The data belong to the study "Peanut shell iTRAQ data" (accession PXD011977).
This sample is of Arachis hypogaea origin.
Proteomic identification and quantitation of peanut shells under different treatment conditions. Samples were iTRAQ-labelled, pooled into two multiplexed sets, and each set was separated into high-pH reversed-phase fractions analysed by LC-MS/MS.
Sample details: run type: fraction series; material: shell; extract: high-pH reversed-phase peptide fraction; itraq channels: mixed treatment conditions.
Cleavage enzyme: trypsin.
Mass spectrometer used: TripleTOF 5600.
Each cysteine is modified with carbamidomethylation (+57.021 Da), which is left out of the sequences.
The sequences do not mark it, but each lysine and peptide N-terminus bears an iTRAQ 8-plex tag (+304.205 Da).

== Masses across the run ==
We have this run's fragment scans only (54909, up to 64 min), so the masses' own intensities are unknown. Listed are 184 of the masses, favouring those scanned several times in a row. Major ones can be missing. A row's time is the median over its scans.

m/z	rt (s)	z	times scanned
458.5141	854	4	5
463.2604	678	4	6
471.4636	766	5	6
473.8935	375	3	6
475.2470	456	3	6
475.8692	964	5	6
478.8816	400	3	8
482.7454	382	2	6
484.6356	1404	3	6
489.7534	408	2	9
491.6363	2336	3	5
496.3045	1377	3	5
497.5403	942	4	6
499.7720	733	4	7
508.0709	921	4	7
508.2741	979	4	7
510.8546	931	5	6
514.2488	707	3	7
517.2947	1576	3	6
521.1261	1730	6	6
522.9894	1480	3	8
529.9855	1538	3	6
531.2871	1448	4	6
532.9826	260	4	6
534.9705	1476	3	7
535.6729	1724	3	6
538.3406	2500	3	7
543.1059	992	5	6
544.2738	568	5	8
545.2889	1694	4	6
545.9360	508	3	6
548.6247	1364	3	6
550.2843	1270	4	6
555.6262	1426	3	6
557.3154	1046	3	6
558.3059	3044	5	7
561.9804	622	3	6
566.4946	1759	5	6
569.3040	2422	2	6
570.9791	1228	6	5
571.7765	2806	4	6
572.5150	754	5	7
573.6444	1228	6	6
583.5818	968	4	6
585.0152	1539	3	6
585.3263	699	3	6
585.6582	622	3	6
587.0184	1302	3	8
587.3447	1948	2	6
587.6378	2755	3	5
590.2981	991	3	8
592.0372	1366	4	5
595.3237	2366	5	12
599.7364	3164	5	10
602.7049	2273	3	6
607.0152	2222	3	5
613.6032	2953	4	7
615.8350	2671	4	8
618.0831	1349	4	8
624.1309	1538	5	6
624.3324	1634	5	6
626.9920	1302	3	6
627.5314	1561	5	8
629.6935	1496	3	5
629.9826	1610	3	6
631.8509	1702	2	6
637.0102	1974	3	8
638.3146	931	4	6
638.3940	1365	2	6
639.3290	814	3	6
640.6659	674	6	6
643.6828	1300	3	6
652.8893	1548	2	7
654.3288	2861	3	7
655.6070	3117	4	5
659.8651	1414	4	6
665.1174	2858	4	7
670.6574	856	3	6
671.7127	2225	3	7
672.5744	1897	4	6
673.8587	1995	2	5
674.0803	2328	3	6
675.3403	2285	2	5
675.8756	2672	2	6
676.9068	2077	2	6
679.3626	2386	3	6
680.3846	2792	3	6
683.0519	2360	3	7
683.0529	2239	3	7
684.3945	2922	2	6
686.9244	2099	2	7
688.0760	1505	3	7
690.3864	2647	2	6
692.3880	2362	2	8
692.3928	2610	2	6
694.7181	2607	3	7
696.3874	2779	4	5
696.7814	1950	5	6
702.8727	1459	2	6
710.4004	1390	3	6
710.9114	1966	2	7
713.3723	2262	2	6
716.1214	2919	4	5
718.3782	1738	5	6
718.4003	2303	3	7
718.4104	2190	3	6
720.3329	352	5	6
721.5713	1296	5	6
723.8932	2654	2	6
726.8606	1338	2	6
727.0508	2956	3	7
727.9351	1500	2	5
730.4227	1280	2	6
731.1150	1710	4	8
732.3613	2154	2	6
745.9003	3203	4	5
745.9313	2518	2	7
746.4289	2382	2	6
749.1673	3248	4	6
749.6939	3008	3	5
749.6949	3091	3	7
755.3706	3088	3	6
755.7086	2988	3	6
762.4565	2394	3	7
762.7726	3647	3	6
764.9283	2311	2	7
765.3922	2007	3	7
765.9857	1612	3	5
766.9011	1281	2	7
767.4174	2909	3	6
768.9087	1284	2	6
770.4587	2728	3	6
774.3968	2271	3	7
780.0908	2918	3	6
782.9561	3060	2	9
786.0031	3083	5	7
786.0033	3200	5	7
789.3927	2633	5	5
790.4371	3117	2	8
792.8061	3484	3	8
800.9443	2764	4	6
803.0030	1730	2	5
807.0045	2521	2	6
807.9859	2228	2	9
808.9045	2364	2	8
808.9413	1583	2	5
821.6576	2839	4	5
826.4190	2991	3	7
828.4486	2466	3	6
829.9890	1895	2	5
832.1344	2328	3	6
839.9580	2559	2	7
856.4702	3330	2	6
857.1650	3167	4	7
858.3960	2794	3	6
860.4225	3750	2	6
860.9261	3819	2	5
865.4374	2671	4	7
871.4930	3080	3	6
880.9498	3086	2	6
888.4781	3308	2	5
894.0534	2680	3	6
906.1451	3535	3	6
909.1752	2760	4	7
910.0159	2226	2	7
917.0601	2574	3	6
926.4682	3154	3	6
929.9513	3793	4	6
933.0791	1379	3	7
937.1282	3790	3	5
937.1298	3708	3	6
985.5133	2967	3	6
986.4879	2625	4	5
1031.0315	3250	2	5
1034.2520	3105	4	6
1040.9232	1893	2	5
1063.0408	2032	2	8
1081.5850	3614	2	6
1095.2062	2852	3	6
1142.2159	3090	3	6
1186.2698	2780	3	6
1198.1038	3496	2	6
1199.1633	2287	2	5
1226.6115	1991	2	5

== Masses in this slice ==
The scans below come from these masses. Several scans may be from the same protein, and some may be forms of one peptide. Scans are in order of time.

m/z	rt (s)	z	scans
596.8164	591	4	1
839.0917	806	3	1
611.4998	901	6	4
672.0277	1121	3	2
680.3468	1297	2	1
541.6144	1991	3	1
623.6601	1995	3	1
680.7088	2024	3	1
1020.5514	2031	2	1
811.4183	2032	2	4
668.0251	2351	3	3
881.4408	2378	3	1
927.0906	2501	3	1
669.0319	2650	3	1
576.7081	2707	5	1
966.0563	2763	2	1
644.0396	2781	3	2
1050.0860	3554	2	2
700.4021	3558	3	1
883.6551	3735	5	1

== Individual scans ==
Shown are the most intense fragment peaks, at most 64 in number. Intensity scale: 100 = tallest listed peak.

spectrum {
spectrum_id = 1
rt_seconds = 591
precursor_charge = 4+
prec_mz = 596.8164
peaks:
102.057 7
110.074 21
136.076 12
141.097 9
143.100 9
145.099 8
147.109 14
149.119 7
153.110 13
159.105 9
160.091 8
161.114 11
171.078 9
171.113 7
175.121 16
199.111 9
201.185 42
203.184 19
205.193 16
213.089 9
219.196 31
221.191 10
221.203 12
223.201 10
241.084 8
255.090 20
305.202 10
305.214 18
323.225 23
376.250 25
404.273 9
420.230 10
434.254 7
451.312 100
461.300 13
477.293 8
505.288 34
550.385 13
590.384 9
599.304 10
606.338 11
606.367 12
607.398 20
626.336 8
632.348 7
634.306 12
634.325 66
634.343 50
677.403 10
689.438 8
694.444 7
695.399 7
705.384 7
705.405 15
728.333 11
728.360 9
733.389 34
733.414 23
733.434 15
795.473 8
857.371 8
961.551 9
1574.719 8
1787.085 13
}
Annotation: 305.214 -> tag ion | 376.250 -> b1 | 451.312 -> y1 | 477.293 -> a2 | 505.288 -> b2 | 550.385 -> y2 | 590.384 -> y3-NH3 | 599.304 -> internal PPTTTT | 606.338 -> a3 | 607.398 -> y3 | 634.343 -> b3 | 677.403 -> y4-NH3 | 694.444 -> y4 | 705.405 -> a4 | 733.414 -> b4 | 795.473 -> y5
Leading candidate: AEEVPPTTTTEETSGVK
Confidence: very strong

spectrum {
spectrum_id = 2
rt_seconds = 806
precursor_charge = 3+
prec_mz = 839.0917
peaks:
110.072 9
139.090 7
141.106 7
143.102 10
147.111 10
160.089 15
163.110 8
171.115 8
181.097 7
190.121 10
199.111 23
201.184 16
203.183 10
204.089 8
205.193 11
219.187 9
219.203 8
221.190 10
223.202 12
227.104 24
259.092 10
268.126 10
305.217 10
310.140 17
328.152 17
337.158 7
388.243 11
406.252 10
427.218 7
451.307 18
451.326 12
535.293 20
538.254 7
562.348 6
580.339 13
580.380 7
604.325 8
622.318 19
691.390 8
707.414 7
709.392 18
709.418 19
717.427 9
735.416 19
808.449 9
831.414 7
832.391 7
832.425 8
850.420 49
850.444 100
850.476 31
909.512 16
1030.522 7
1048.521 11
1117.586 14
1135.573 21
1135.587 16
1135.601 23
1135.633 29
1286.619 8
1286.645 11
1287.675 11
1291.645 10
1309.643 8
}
Annotation: 310.140 -> internal PET-H2O | 328.152 -> internal PET | 427.218 -> internal LDPT | 451.326 -> y1 | 535.293 -> b2 | 562.348 -> y2-H2O | 604.325 -> b3-H2O | 691.390 -> y3-H2O | 709.392 -> y3 | 735.416 -> b4 | 832.425 -> b5-H2O | 850.444 -> b5 | 909.512 -> y5 | 1030.522 -> b7-H2O | 1117.586 -> b8-H2O | 1135.573 -> b8 | 1135.601 -> y7 | 1291.645 -> b10-H2O | 1309.643 -> b10
Leading candidate: TESLDPTSSSAPETVEEK
Confidence: very strong

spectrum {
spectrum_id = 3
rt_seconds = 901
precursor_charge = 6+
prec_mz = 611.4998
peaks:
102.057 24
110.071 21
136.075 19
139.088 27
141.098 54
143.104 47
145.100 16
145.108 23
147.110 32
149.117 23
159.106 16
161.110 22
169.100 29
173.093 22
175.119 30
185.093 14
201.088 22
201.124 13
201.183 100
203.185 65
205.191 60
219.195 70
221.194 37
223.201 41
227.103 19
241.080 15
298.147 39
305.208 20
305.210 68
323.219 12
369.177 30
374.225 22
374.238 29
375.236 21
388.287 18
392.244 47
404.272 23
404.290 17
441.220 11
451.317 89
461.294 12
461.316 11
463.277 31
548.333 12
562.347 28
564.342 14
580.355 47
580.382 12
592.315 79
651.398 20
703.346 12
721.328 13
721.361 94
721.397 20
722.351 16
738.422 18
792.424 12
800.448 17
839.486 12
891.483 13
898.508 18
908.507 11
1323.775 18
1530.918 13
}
Annotation: 305.210 -> tag ion | 369.177 -> internal PAEA | 392.244 -> b1 | 451.317 -> y1 | 463.277 -> b2 | 562.347 -> y2-H2O | 580.355 -> y2 | 592.315 -> b3 | 651.398 -> y3 | 703.346 -> b4-H2O | 721.361 -> b4 | 721.397 -> y4-NH3 | 738.422 -> y4 | 839.486 -> y5 | 891.483 -> b6 | 1323.775 -> b7
Leading candidate: SAEEVAKEEEKPAEAAAATTSAEK
Confidence: strong

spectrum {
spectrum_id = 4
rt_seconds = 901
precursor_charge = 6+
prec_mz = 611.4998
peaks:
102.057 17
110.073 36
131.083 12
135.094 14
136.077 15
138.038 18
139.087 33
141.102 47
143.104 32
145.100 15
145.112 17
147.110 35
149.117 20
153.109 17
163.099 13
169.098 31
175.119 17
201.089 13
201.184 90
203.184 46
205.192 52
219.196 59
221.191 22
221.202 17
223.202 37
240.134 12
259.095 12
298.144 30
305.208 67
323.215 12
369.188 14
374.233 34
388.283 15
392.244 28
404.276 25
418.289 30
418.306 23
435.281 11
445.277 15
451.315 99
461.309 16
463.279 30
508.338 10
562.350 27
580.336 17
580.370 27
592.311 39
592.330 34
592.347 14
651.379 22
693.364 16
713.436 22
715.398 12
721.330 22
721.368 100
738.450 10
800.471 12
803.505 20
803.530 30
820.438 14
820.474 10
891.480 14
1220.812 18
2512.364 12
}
The same precursor as scan 3 and at about the same time. Recurring here: that scan's b1, b2, b3, b4, b6 and y1.
Annotation: 102.057 -> immonium E | 392.244 -> b1 | 435.281 -> a2 | 445.277 -> b2-H2O | 451.315 -> y1 | 463.279 -> b2 | 562.350 -> y2-H2O | 580.370 -> y2 | 592.330 -> b3 | 721.368 -> b4 | 820.438 -> b5 | 891.480 -> b6
Leading candidate: SAEEVAKEEEKPAEAAAATTSAEK
Confidence: strong

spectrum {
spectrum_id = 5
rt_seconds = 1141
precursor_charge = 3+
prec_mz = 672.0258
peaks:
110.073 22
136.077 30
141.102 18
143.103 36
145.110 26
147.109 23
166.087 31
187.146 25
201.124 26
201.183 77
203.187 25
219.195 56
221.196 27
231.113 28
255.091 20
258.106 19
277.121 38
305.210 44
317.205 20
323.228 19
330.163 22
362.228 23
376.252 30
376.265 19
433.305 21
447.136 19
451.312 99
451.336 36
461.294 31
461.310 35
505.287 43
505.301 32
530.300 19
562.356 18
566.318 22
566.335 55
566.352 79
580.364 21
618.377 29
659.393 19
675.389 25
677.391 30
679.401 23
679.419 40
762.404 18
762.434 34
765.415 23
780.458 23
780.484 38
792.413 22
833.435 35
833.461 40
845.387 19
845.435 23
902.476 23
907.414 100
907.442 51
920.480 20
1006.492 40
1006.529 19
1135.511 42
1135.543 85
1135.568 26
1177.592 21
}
Annotation: 362.228 -> b1 | 433.305 -> a2 | 447.136 -> internal SEDD | 451.312 -> y1 | 461.310 -> b2 | 566.352 -> y2 | 679.419 -> y3 | 780.484 -> y4 | 792.413 -> b5 | 907.442 -> b6 | 1006.492 -> b7 | 1135.543 -> b8
Leading candidate: GVSEDDVEVTLDK
Confidence: very strong

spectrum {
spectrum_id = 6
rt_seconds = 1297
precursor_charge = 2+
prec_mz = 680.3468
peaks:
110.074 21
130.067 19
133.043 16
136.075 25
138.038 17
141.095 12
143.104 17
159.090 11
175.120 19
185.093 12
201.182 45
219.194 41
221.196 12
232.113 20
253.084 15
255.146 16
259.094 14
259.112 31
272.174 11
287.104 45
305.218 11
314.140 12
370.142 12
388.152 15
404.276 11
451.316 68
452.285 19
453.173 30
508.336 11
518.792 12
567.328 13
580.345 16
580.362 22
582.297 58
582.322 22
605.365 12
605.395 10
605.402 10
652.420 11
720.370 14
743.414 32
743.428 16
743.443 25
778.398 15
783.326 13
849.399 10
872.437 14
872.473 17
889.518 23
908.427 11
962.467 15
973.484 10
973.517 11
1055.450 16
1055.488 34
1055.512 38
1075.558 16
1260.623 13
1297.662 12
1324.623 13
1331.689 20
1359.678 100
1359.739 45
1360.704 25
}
Annotation: 136.075 -> immonium Y | 175.120 -> y1 | 255.146 -> y2-NH3 | 272.174 -> y2 | 452.285 -> b1 | 582.297 -> y4 | 778.398 -> b4 | 908.427 -> y7
Leading candidate: FNPDFYPR
Confidence: strong

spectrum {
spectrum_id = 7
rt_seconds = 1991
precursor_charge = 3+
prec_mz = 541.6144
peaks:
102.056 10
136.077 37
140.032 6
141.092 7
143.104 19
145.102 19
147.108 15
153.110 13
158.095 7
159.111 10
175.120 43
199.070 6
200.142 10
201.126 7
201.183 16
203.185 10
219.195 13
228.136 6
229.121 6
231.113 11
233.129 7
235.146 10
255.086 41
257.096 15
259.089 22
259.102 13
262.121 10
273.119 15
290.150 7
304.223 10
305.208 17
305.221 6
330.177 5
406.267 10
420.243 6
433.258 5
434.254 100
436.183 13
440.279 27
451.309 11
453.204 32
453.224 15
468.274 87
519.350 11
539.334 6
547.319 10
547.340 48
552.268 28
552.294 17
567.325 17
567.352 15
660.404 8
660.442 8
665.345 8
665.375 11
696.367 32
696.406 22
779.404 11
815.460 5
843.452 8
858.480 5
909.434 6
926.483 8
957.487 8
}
Annotation: 136.077 -> immonium Y | 158.095 -> y1-NH3 | 175.120 -> y1 | 273.119 -> y2-NH3 | 290.150 -> y2 | 436.183 -> y3-NH3 | 440.279 -> a1 | 453.204 -> y3 | 468.274 -> b1 | 552.268 -> y4 | 567.352 -> b2 | 779.404 -> y6 | 815.460 -> a4 | 843.452 -> b4 | 909.434 -> y7-NH3 | 926.483 -> y7 | 957.487 -> b5
Leading candidate: YVEFNLVYDR isolated at M+1
Confidence: very strong

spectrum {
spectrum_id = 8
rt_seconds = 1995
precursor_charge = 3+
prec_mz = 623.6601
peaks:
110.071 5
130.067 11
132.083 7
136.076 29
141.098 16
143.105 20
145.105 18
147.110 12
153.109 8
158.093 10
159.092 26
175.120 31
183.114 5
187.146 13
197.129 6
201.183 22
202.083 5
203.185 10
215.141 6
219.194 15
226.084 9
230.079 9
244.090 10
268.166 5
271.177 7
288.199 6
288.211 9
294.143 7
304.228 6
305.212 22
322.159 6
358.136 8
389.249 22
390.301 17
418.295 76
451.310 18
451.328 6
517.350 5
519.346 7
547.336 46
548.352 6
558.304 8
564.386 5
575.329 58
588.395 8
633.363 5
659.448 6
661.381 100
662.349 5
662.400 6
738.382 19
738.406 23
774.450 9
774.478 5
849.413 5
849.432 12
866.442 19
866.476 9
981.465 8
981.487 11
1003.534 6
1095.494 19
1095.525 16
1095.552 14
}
Annotation: 136.076 -> immonium Y | 158.093 -> y1-NH3 | 159.092 -> immonium W | 175.120 -> y1 | 197.129 -> internal TL-H2O | 202.083 -> internal ND-CO | 215.141 -> internal TL | 226.084 -> internal EN-H2O | 230.079 -> internal ND | 244.090 -> internal EN | 271.177 -> y2-NH3 | 288.199 -> y2 | 305.212 -> tag ion | 358.136 -> internal NDQ | 389.249 -> y3 | 390.301 -> a1 | 418.295 -> b1 | 519.346 -> a2 | 547.336 -> b2 | 558.304 -> y4-NH3 | 575.329 -> y4 | 661.381 -> b3 | 738.382 -> y5 | 774.478 -> b4 | 849.432 -> y6-NH3 | 866.442 -> y6 | 981.487 -> y7 | 1003.534 -> b6 | 1095.525 -> y8
Leading candidate: IENINDQYWTLR
Confidence: very strong

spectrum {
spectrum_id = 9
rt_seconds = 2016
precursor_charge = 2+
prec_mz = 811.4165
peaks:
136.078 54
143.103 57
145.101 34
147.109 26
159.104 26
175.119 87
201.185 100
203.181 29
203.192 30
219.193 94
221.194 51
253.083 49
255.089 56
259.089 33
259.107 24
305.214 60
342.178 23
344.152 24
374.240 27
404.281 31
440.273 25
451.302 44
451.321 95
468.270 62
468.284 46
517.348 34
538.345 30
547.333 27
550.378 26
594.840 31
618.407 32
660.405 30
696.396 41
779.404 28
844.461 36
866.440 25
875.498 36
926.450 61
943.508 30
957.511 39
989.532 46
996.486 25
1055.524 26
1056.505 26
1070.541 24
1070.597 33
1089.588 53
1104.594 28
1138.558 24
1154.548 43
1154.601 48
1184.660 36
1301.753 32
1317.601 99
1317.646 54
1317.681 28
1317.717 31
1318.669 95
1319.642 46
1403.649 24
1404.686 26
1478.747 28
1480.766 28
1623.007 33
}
Annotation: 136.078 -> immonium Y | 175.119 -> y1 | 305.214 -> tag ion | 468.270 -> b1 | 696.396 -> b3 | 779.404 -> y6 | 957.511 -> b5 | 1055.524 -> y8 | 1070.597 -> b6 | 1154.601 -> y9
Leading candidate: YVEFNLVYDR
Confidence: very strong

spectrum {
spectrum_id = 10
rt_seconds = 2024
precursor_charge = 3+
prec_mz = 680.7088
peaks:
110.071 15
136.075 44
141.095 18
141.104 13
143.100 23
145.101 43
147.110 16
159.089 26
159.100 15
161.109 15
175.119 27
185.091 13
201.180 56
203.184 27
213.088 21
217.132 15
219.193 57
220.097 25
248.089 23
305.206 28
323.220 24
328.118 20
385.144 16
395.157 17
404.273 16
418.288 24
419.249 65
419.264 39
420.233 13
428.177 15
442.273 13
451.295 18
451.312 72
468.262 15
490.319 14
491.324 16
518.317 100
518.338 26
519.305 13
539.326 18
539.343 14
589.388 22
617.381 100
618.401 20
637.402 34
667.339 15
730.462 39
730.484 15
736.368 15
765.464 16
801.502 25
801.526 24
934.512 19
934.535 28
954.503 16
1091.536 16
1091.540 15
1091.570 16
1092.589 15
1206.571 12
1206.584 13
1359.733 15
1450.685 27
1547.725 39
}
Annotation: 159.089 -> immonium W | 305.206 -> tag ion | 419.249 -> b1 | 451.312 -> y1 | 490.319 -> a2 | 518.317 -> b2 | 589.388 -> a3 | 617.381 -> b3 | 730.462 -> b4 | 801.502 -> b5
Leading candidate: NVVIAFPDDGAWK
Confidence: very strong

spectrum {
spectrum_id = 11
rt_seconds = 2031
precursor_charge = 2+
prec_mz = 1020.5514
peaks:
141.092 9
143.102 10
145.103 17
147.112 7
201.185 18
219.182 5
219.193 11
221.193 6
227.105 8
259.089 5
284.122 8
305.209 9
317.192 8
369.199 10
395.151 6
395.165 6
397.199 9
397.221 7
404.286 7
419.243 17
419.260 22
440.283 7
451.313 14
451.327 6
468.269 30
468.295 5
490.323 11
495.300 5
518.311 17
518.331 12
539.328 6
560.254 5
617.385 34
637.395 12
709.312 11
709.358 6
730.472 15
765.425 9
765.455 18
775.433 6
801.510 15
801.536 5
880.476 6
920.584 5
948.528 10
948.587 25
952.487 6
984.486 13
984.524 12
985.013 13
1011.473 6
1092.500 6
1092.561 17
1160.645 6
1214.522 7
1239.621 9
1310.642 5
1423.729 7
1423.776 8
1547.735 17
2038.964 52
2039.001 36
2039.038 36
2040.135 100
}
Same neutral mass as scan 10, in a different charge state and at about the same time. Recurring here: scan 10's b1, b3, b4, b5 and y1.
Annotation: 305.209 -> tag ion | 419.260 -> b1 | 451.313 -> y1 | 490.323 -> a2 | 518.331 -> b2 | 617.385 -> b3 | 637.395 -> y2 | 730.472 -> b4 | 765.455 -> y4 | 801.510 -> b5 | 880.476 -> y5 | 920.584 -> a6 | 948.587 -> b6 | 1092.561 -> y7 | 1160.645 -> b8 | 1239.621 -> y8 | 1423.729 -> y10 | 2040.135 -> precursor
Leading candidate: NVVIAFPDDGAWK
Confidence: strong

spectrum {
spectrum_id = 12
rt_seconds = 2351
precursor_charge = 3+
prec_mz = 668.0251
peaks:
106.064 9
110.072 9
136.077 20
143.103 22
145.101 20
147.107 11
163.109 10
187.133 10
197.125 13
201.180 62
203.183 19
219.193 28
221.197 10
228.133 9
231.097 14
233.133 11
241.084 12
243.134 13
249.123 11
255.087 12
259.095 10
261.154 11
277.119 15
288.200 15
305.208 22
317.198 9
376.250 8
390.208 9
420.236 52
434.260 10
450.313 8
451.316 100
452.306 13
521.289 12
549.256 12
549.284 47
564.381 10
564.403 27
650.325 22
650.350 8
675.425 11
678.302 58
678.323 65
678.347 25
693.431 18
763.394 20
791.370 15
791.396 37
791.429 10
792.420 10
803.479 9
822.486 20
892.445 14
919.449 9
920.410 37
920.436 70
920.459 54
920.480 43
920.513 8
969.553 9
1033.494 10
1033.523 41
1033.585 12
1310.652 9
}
Annotation: 420.236 -> b1 | 451.316 -> y1 | 521.289 -> a2 | 549.284 -> b2 | 564.403 -> y2 | 650.325 -> a3 | 675.425 -> y3-H2O | 678.323 -> b3 | 791.396 -> b4 | 822.486 -> y4 | 920.459 -> b5 | 969.553 -> y5 | 1033.523 -> b6
Leading candidate: DEEIELFEEIK
Confidence: very strong

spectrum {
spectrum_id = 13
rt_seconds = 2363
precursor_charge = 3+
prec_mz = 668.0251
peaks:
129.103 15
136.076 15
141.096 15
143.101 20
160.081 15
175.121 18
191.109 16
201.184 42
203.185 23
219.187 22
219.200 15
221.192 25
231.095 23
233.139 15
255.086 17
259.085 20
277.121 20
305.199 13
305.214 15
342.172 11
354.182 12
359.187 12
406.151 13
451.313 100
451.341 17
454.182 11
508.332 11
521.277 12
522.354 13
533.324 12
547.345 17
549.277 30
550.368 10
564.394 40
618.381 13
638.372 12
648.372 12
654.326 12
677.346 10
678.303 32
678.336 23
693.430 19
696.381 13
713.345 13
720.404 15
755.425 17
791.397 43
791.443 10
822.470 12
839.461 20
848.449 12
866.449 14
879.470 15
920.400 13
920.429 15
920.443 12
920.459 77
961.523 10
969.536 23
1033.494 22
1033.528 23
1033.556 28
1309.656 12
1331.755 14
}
Same precursor as scan 12 and at about the same time. The peaks in common include that scan's b3, b4, b5, b6, y1, y2, y4 and y5.
Annotation: 451.313 -> y1 | 521.277 -> a2 | 549.277 -> b2 | 564.394 -> y2 | 678.336 -> b3 | 693.430 -> y3 | 791.397 -> b4 | 822.470 -> y4 | 920.459 -> b5 | 969.536 -> y5 | 1033.528 -> b6 | 1309.656 -> b8
Leading candidate: DEEIELFEEIK
Confidence: very strong

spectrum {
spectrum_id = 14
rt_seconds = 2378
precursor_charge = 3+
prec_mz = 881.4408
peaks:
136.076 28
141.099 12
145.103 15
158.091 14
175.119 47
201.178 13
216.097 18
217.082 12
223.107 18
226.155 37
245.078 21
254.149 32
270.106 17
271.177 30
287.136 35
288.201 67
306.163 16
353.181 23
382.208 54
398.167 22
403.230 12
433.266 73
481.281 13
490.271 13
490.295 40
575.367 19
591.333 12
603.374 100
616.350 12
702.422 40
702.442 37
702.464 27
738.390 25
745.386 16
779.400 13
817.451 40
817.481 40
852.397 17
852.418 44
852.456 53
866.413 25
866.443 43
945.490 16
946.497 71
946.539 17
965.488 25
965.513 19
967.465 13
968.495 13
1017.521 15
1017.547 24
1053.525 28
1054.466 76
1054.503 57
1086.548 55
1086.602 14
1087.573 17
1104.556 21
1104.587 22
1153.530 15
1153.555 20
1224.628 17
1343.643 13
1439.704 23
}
Annotation: 158.091 -> y1-NH3 | 175.119 -> y1 | 287.136 -> internal TNA | 306.163 -> y2 | 433.266 -> b1 | 490.295 -> b2 | 591.333 -> y5 | 603.374 -> b3 | 702.442 -> b4 | 738.390 -> y6 | 817.481 -> b5 | 852.456 -> y7 | 946.497 -> b6 | 967.465 -> y8 | 1017.547 -> b7 | 1054.503 -> y9 | 1087.573 -> b8-NH3 | 1104.587 -> b8 | 1153.555 -> y10 | 1224.628 -> y11 | 1439.704 -> y13
Leading candidate: QGLVDEASVTNAVSN(+0.98)NFATLMR
Confidence: strong
Could also be: QGLVDEASVTNAVSNN(+0.98)FATLMR (very weak)
Localization is not certain.

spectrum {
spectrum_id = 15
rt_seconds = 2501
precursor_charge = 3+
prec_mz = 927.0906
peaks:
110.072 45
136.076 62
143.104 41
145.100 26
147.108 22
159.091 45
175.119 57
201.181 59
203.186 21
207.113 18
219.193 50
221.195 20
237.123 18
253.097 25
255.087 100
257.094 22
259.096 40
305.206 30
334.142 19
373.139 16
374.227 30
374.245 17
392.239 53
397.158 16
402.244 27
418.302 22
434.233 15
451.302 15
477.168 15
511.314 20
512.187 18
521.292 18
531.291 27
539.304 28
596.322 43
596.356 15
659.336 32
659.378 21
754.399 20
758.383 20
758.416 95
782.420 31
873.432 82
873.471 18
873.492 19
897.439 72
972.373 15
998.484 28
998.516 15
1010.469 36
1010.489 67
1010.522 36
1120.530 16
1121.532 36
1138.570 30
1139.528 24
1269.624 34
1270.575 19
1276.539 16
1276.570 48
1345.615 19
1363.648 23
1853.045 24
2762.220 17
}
Annotation: 110.072 -> immonium H | 136.076 -> immonium Y | 159.091 -> immonium W | 175.119 -> y1 | 392.239 -> b1 | 402.244 -> y3 | 511.314 -> a2 | 521.292 -> b2-H2O | 531.291 -> y4 | 539.304 -> b2 | 659.336 -> y5 | 758.416 -> y6 | 782.420 -> b4 | 873.432 -> y7 | 897.439 -> b5 | 998.484 -> b6 | 1010.489 -> y8 | 1120.530 -> y9-H2O | 1121.532 -> y9-NH3 | 1138.570 -> y9 | 1276.570 -> b8
Leading candidate: SFGWDTYDAFM(+15.99)QHDVQELNR
Confidence: moderate
Could also be: SFGWDTYDSFMQHDVQELNR (very weak)
More than one sequence is compatible with the scan.

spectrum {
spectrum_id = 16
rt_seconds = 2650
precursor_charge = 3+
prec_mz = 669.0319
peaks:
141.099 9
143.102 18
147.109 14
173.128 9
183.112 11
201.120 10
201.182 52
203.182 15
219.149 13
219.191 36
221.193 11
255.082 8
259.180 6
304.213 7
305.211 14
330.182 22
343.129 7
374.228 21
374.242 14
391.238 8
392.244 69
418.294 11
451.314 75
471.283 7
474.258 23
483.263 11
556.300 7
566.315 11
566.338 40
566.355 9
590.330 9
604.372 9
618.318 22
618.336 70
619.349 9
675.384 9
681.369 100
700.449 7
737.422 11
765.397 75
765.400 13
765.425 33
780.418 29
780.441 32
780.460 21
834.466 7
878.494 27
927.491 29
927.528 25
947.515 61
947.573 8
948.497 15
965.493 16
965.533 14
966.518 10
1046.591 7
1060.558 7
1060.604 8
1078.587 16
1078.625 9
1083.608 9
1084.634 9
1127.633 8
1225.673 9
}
Annotation: 305.211 -> tag ion | 392.244 -> b1 | 451.314 -> y1 | 471.283 -> b2-H2O | 566.338 -> y2 | 618.336 -> b3 | 681.369 -> y3 | 765.400 -> b4 | 780.441 -> y4 | 878.494 -> b5 | 927.491 -> y5 | 947.515 -> b6-H2O | 965.533 -> b6 | 1060.604 -> b7-H2O | 1078.625 -> b7 | 1127.633 -> y7 | 1225.673 -> b8
Leading candidate: SPEFISLFVDDK
Confidence: very strong

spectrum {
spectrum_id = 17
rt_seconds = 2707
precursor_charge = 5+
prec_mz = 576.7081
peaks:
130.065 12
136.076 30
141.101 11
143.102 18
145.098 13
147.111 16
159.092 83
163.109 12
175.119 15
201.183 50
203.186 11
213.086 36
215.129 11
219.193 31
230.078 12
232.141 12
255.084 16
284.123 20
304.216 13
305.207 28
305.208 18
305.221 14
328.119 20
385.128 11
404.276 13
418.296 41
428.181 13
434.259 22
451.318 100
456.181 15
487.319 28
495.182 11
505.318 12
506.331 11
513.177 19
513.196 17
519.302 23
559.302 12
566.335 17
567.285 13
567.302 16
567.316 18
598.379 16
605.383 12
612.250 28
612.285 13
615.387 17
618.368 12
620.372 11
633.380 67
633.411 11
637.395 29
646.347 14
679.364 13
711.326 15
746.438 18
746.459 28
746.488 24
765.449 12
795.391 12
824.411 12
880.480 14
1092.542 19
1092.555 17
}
Against scan 11, this peptide measures about 839.42 Da heavier. Recurring here: that scan's y1, y2, y4, y5 and y7.
Annotation: 159.092 -> immonium W | 284.123 -> internal PDA | 305.208 -> tag ion | 418.296 -> b1 | 451.318 -> y1 | 487.319 -> b2-H2O | 505.318 -> b2 | 605.383 -> a3 | 615.387 -> b3-H2O | 620.372 -> y2-NH3 | 633.380 -> b3 | 637.395 -> y2 | 746.459 -> b4 | 765.449 -> y4 | 880.480 -> y5 | 1092.555 -> y7
Leading candidate: LSQLPDAN(+0.98)NVVIAFPDDGAWK
Confidence: weak
Could also be: LSQLPDANN(+0.98)VVIAFPDDGAWK (very weak)

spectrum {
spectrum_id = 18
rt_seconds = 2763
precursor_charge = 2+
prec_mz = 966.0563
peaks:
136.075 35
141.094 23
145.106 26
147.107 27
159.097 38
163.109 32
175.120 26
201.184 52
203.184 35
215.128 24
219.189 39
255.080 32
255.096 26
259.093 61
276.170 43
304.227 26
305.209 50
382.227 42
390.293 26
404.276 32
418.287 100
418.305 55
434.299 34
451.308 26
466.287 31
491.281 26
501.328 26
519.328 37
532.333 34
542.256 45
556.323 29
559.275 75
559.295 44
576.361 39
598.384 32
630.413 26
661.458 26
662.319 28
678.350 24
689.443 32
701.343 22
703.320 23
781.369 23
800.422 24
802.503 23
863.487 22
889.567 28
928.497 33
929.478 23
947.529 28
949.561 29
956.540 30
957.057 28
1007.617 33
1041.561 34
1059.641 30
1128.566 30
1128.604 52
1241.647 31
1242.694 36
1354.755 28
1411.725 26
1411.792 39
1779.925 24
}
Annotation: 175.120 -> y1 | 276.170 -> y2 | 418.305 -> b1 | 501.328 -> b2-H2O | 542.256 -> y5-NH3 | 559.275 -> y5 | 576.361 -> b3 | 661.458 -> a4 | 689.443 -> b4 | 800.422 -> y7 | 889.567 -> b6 | 928.497 -> y9 | 957.057 -> precursor-NH3^2 | 1041.561 -> y10 | 1128.604 -> y11 | 1354.755 -> y13 | 1411.792 -> y14
Leading candidate: LTGILSLGALQPGETR isolated at M+1
Confidence: very strong

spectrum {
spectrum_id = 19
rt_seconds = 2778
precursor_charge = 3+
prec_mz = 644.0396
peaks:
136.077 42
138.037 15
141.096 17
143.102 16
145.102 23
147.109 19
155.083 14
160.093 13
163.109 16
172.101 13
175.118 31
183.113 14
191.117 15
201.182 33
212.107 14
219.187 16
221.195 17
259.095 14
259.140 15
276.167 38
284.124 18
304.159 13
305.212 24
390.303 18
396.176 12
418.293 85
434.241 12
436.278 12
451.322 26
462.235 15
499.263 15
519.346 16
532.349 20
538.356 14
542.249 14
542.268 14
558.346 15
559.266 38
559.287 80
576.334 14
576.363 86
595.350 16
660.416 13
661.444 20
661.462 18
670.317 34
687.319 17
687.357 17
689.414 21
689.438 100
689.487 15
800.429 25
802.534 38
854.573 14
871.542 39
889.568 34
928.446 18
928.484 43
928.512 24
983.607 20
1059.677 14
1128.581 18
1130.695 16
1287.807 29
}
Annotation: 155.083 -> internal PG | 175.118 -> y1 | 259.140 -> y2-NH3 | 276.167 -> y2 | 284.124 -> internal PGE | 305.212 -> tag ion | 390.303 -> a1 | 418.293 -> b1 | 462.235 -> y4 | 519.346 -> b2 | 542.249 -> y5-NH3 | 558.346 -> b3-H2O | 559.287 -> y5 | 576.363 -> b3 | 670.317 -> y6-NH3 | 689.438 -> b4 | 800.429 -> y7 | 802.534 -> b5 | 871.542 -> b6-H2O | 889.568 -> b6 | 928.484 -> y9 | 1059.677 -> b8 | 1128.581 -> y11 | 1130.695 -> b9
Leading candidate: LTGILSLGALQPGETR
Confidence: very strong

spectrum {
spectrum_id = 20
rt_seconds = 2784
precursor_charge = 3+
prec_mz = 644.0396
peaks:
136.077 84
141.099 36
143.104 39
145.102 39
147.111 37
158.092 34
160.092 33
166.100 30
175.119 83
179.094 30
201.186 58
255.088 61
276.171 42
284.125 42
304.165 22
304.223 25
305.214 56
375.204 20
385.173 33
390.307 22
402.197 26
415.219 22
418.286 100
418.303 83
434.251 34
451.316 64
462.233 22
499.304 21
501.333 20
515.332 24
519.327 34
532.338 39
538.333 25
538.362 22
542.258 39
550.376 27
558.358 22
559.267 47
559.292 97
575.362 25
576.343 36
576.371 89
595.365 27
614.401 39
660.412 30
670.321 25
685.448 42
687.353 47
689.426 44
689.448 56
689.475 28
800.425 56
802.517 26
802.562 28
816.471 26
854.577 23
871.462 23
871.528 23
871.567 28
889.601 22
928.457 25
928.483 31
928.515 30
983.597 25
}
Same precursor as scan 19 and at about the same time. The peaks in common include scan 19's b3, b4, y1, y2, y4, y5, y7 and y9.
Annotation: 158.092 -> y1-NH3 | 175.119 -> y1 | 276.171 -> y2 | 284.125 -> internal PGE | 305.214 -> tag ion | 385.173 -> internal PGET | 390.307 -> a1 | 418.303 -> b1 | 462.233 -> y4 | 501.333 -> b2-H2O | 542.258 -> y5-NH3 | 558.358 -> b3-H2O | 559.292 -> y5 | 576.371 -> b3 | 670.321 -> y6-NH3 | 687.353 -> y6 | 689.448 -> b4 | 800.425 -> y7 | 871.462 -> y8 | 871.567 -> b6-H2O | 928.483 -> y9
Leading candidate: LTGILSLGALQPGETR
Confidence: very strong

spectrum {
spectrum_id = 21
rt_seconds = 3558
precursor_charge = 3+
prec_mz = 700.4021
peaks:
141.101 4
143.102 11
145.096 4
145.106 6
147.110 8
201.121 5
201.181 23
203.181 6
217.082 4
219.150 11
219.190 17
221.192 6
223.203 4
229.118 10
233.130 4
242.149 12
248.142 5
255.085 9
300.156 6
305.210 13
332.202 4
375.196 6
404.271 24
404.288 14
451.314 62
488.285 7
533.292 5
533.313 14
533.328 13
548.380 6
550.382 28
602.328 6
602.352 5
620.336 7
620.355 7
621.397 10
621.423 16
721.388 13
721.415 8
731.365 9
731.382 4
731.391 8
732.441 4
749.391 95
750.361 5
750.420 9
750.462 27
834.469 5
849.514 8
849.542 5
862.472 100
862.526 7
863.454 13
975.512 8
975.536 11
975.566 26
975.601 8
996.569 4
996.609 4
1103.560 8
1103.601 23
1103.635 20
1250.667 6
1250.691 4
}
Annotation: 201.121 -> internal VE-CO | 217.082 -> internal ES | 229.118 -> internal VE | 242.149 -> internal LQ | 300.156 -> internal VEA | 305.210 -> tag ion | 404.288 -> b1 | 451.314 -> y1 | 488.285 -> internal LQFV | 533.328 -> b2 | 550.382 -> y2 | 602.352 -> b3-H2O | 620.355 -> b3 | 621.423 -> y3 | 731.391 -> b4-H2O | 749.391 -> b4 | 750.462 -> y4 | 849.542 -> y5 | 862.472 -> b5 | 975.566 -> b6 | 996.609 -> y6 | 1103.635 -> b7 | 1250.691 -> b8
Leading candidate: VESEILQFVEAVK
Confidence: very strong

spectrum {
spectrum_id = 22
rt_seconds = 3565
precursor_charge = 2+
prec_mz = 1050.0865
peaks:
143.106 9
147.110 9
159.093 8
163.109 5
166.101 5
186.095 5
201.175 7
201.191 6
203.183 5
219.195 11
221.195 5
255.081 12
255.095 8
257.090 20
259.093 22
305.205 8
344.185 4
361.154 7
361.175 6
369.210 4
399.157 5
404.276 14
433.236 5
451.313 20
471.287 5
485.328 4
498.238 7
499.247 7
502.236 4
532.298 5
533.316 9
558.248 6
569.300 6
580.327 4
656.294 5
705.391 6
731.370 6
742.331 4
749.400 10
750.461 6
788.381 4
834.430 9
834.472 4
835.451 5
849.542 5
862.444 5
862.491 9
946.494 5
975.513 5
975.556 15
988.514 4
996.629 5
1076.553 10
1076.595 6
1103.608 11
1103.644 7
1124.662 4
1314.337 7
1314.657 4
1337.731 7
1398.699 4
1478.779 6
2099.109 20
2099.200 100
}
Same neutral mass as scan 21, in a different charge state and at about the same time. Shared peaks include scan 21's b2, b4, b5, b6, y1, y4 and y5.
Annotation: 404.276 -> b1 | 451.313 -> y1 | 533.316 -> b2 | 731.370 -> b4-H2O | 749.400 -> b4 | 750.461 -> y4 | 849.542 -> y5 | 862.491 -> b5 | 975.556 -> b6 | 1103.608 -> b7 | 1124.662 -> y7 | 1478.779 -> b10 | 2099.200 -> precursor
Leading candidate: VESEILQFVEAVK
Confidence: strong

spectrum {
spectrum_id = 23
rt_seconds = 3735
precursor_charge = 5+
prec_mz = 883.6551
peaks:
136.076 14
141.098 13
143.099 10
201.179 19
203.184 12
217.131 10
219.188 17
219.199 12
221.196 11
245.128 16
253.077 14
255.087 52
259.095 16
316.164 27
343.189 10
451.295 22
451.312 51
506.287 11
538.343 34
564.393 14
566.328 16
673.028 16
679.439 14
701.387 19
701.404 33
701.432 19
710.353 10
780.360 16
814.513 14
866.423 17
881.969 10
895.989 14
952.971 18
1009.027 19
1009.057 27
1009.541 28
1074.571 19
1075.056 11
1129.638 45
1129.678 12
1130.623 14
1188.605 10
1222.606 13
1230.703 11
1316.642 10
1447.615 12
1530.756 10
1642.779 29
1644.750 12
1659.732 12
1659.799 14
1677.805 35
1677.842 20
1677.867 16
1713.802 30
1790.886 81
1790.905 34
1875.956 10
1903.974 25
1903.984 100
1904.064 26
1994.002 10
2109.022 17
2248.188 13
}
Annotation: 136.076 -> immonium Y | 316.164 -> internal PFA | 451.312 -> y1 | 506.287 -> b3 | 538.343 -> y2 | 673.028 -> b17^3 | 701.404 -> y3 | 814.513 -> y4 | 1009.057 -> b17^2 | 1074.571 -> b18^2 | 1075.056 -> y17-NH3^2 | 1129.638 -> y7 | 1188.605 -> b20^2 | 1222.606 -> b9 | 1230.703 -> y8 | 1530.756 -> b13-H2O | 1659.799 -> b14-H2O | 1677.842 -> b14 | 1790.886 -> b32-H2O^2 | 1790.905 -> b15 | 1903.984 -> b16 | 2248.188 -> y18-NH3
Leading candidate: GGSIPMHTHPGATELLIMVEGEITAGFMTPFALYSK isolated at M+2
Confidence: strong

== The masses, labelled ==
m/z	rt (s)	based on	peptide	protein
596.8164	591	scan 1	AEEVPPTTTTEETSGVK	Plasma membrane-associated cation-binding protein (A0A444ZGE9)
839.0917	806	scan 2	TESLDPTSSSAPETVEEK	Plasma membrane-associated cation-binding protein (A0A444ZGE9)
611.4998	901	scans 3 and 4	SAEEVAKEEEKPAEAAAATTSAEK	Plasma membrane-associated cation-binding protein (A0A444ZGE9)
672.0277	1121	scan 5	GVSEDDVEVTLDK	Cullin family profile domain-containing protein (A0A445DNZ0)
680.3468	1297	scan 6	FNPDFYPR	coproporphyrinogen oxidase (A0A444YFW7)
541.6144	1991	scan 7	YVEFNLVYDR isolated at M+1	coproporphyrinogen oxidase (A0A444YFW7)
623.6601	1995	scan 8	IENINDQYWTLR	Glycerol-3-phosphate acyltransferase RAM2 (A0A444XR76)
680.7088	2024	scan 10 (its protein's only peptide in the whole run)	NVVIAFPDDGAWK	ribose-phosphate diphosphokinase (A0A444YEU5) (rests on one peptide)
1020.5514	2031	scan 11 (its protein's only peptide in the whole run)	NVVIAFPDDGAWK	ribose-phosphate diphosphokinase (A0A444YEU5) (rests on one peptide)
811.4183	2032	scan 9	YVEFNLVYDR	coproporphyrinogen oxidase (A0A444YFW7)
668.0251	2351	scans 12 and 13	DEEIELFEEIK	Glycerol-3-phosphate acyltransferase RAM2 (A0A444XR76)
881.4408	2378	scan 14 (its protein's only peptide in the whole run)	QGLVDEASVTNAVSN(+0.98)NFATLMR (site uncertain)	Fibronectin type III-like domain-containing protein (A0A444ZTH0) (rests on one peptide)
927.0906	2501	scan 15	SFGWDTYDAFM(+15.99)QHDVQELNR (uncertain)	-
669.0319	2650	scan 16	SPEFISLFVDDK	Cullin family profile domain-containing protein (A0A445DNZ0)
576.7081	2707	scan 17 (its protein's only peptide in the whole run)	LSQLPDAN(+0.98)NVVIAFPDDGAWK (uncertain)	ribose-phosphate diphosphokinase (A0A444YEU5) (rests on one peptide)
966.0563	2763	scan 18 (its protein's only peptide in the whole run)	LTGILSLGALQPGETR isolated at M+1	Amine oxidase (A0A444Z768) (rests on one peptide)
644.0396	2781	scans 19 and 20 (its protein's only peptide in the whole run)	LTGILSLGALQPGETR	Amine oxidase (A0A444Z768) (rests on one peptide)
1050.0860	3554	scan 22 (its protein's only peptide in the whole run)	VESEILQFVEAVK	ATP synthase subunit O (A0A444Y1J4) (rests on one peptide)
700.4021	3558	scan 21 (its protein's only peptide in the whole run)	VESEILQFVEAVK	ATP synthase subunit O (A0A444Y1J4) (rests on one peptide)
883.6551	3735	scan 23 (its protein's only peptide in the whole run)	GGSIPMHTHPGATELLIMVEGEITAGFMTPFALYSK isolated at M+2	Germin-like protein (A0A445BMQ6) (rests on one peptide)

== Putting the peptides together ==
- Scans 1, 2, 3 and 4: 3 peptides of Plasma membrane-associated cation-binding protein (Ahy_B04g070361, A0A444ZGE9). These scans cover residues 136-152 and 174-215 of its 223 residues.
- Scans 5 and 16: 2 peptides of Cullin family profile domain-containing protein (Ahy_A03g010909, A0A445DNZ0). These scans cover residues 205-216 and 223-235 of its 779 residues.
- Scans 6, 7 and 9: 2 peptides of coproporphyrinogen oxidase (Ahy_B07g088937, A0A444YFW7). These scans cover residues 248-255 and 333-342 of its 393 residues.
- Scans 8, 12 and 13: 2 peptides of Glycerol-3-phosphate acyltransferase RAM2 (Ahy_B09g098433, A0A444XR76). These scans cover residues 729-739 and 960-971 of its 1629 residues.
- Scans 10, 11 and 17: 2 peptides of ribose-phosphate diphosphokinase (Ahy_A07g031394, A0A444YEU5). These scans cover residues 178-198 of its 328 residues.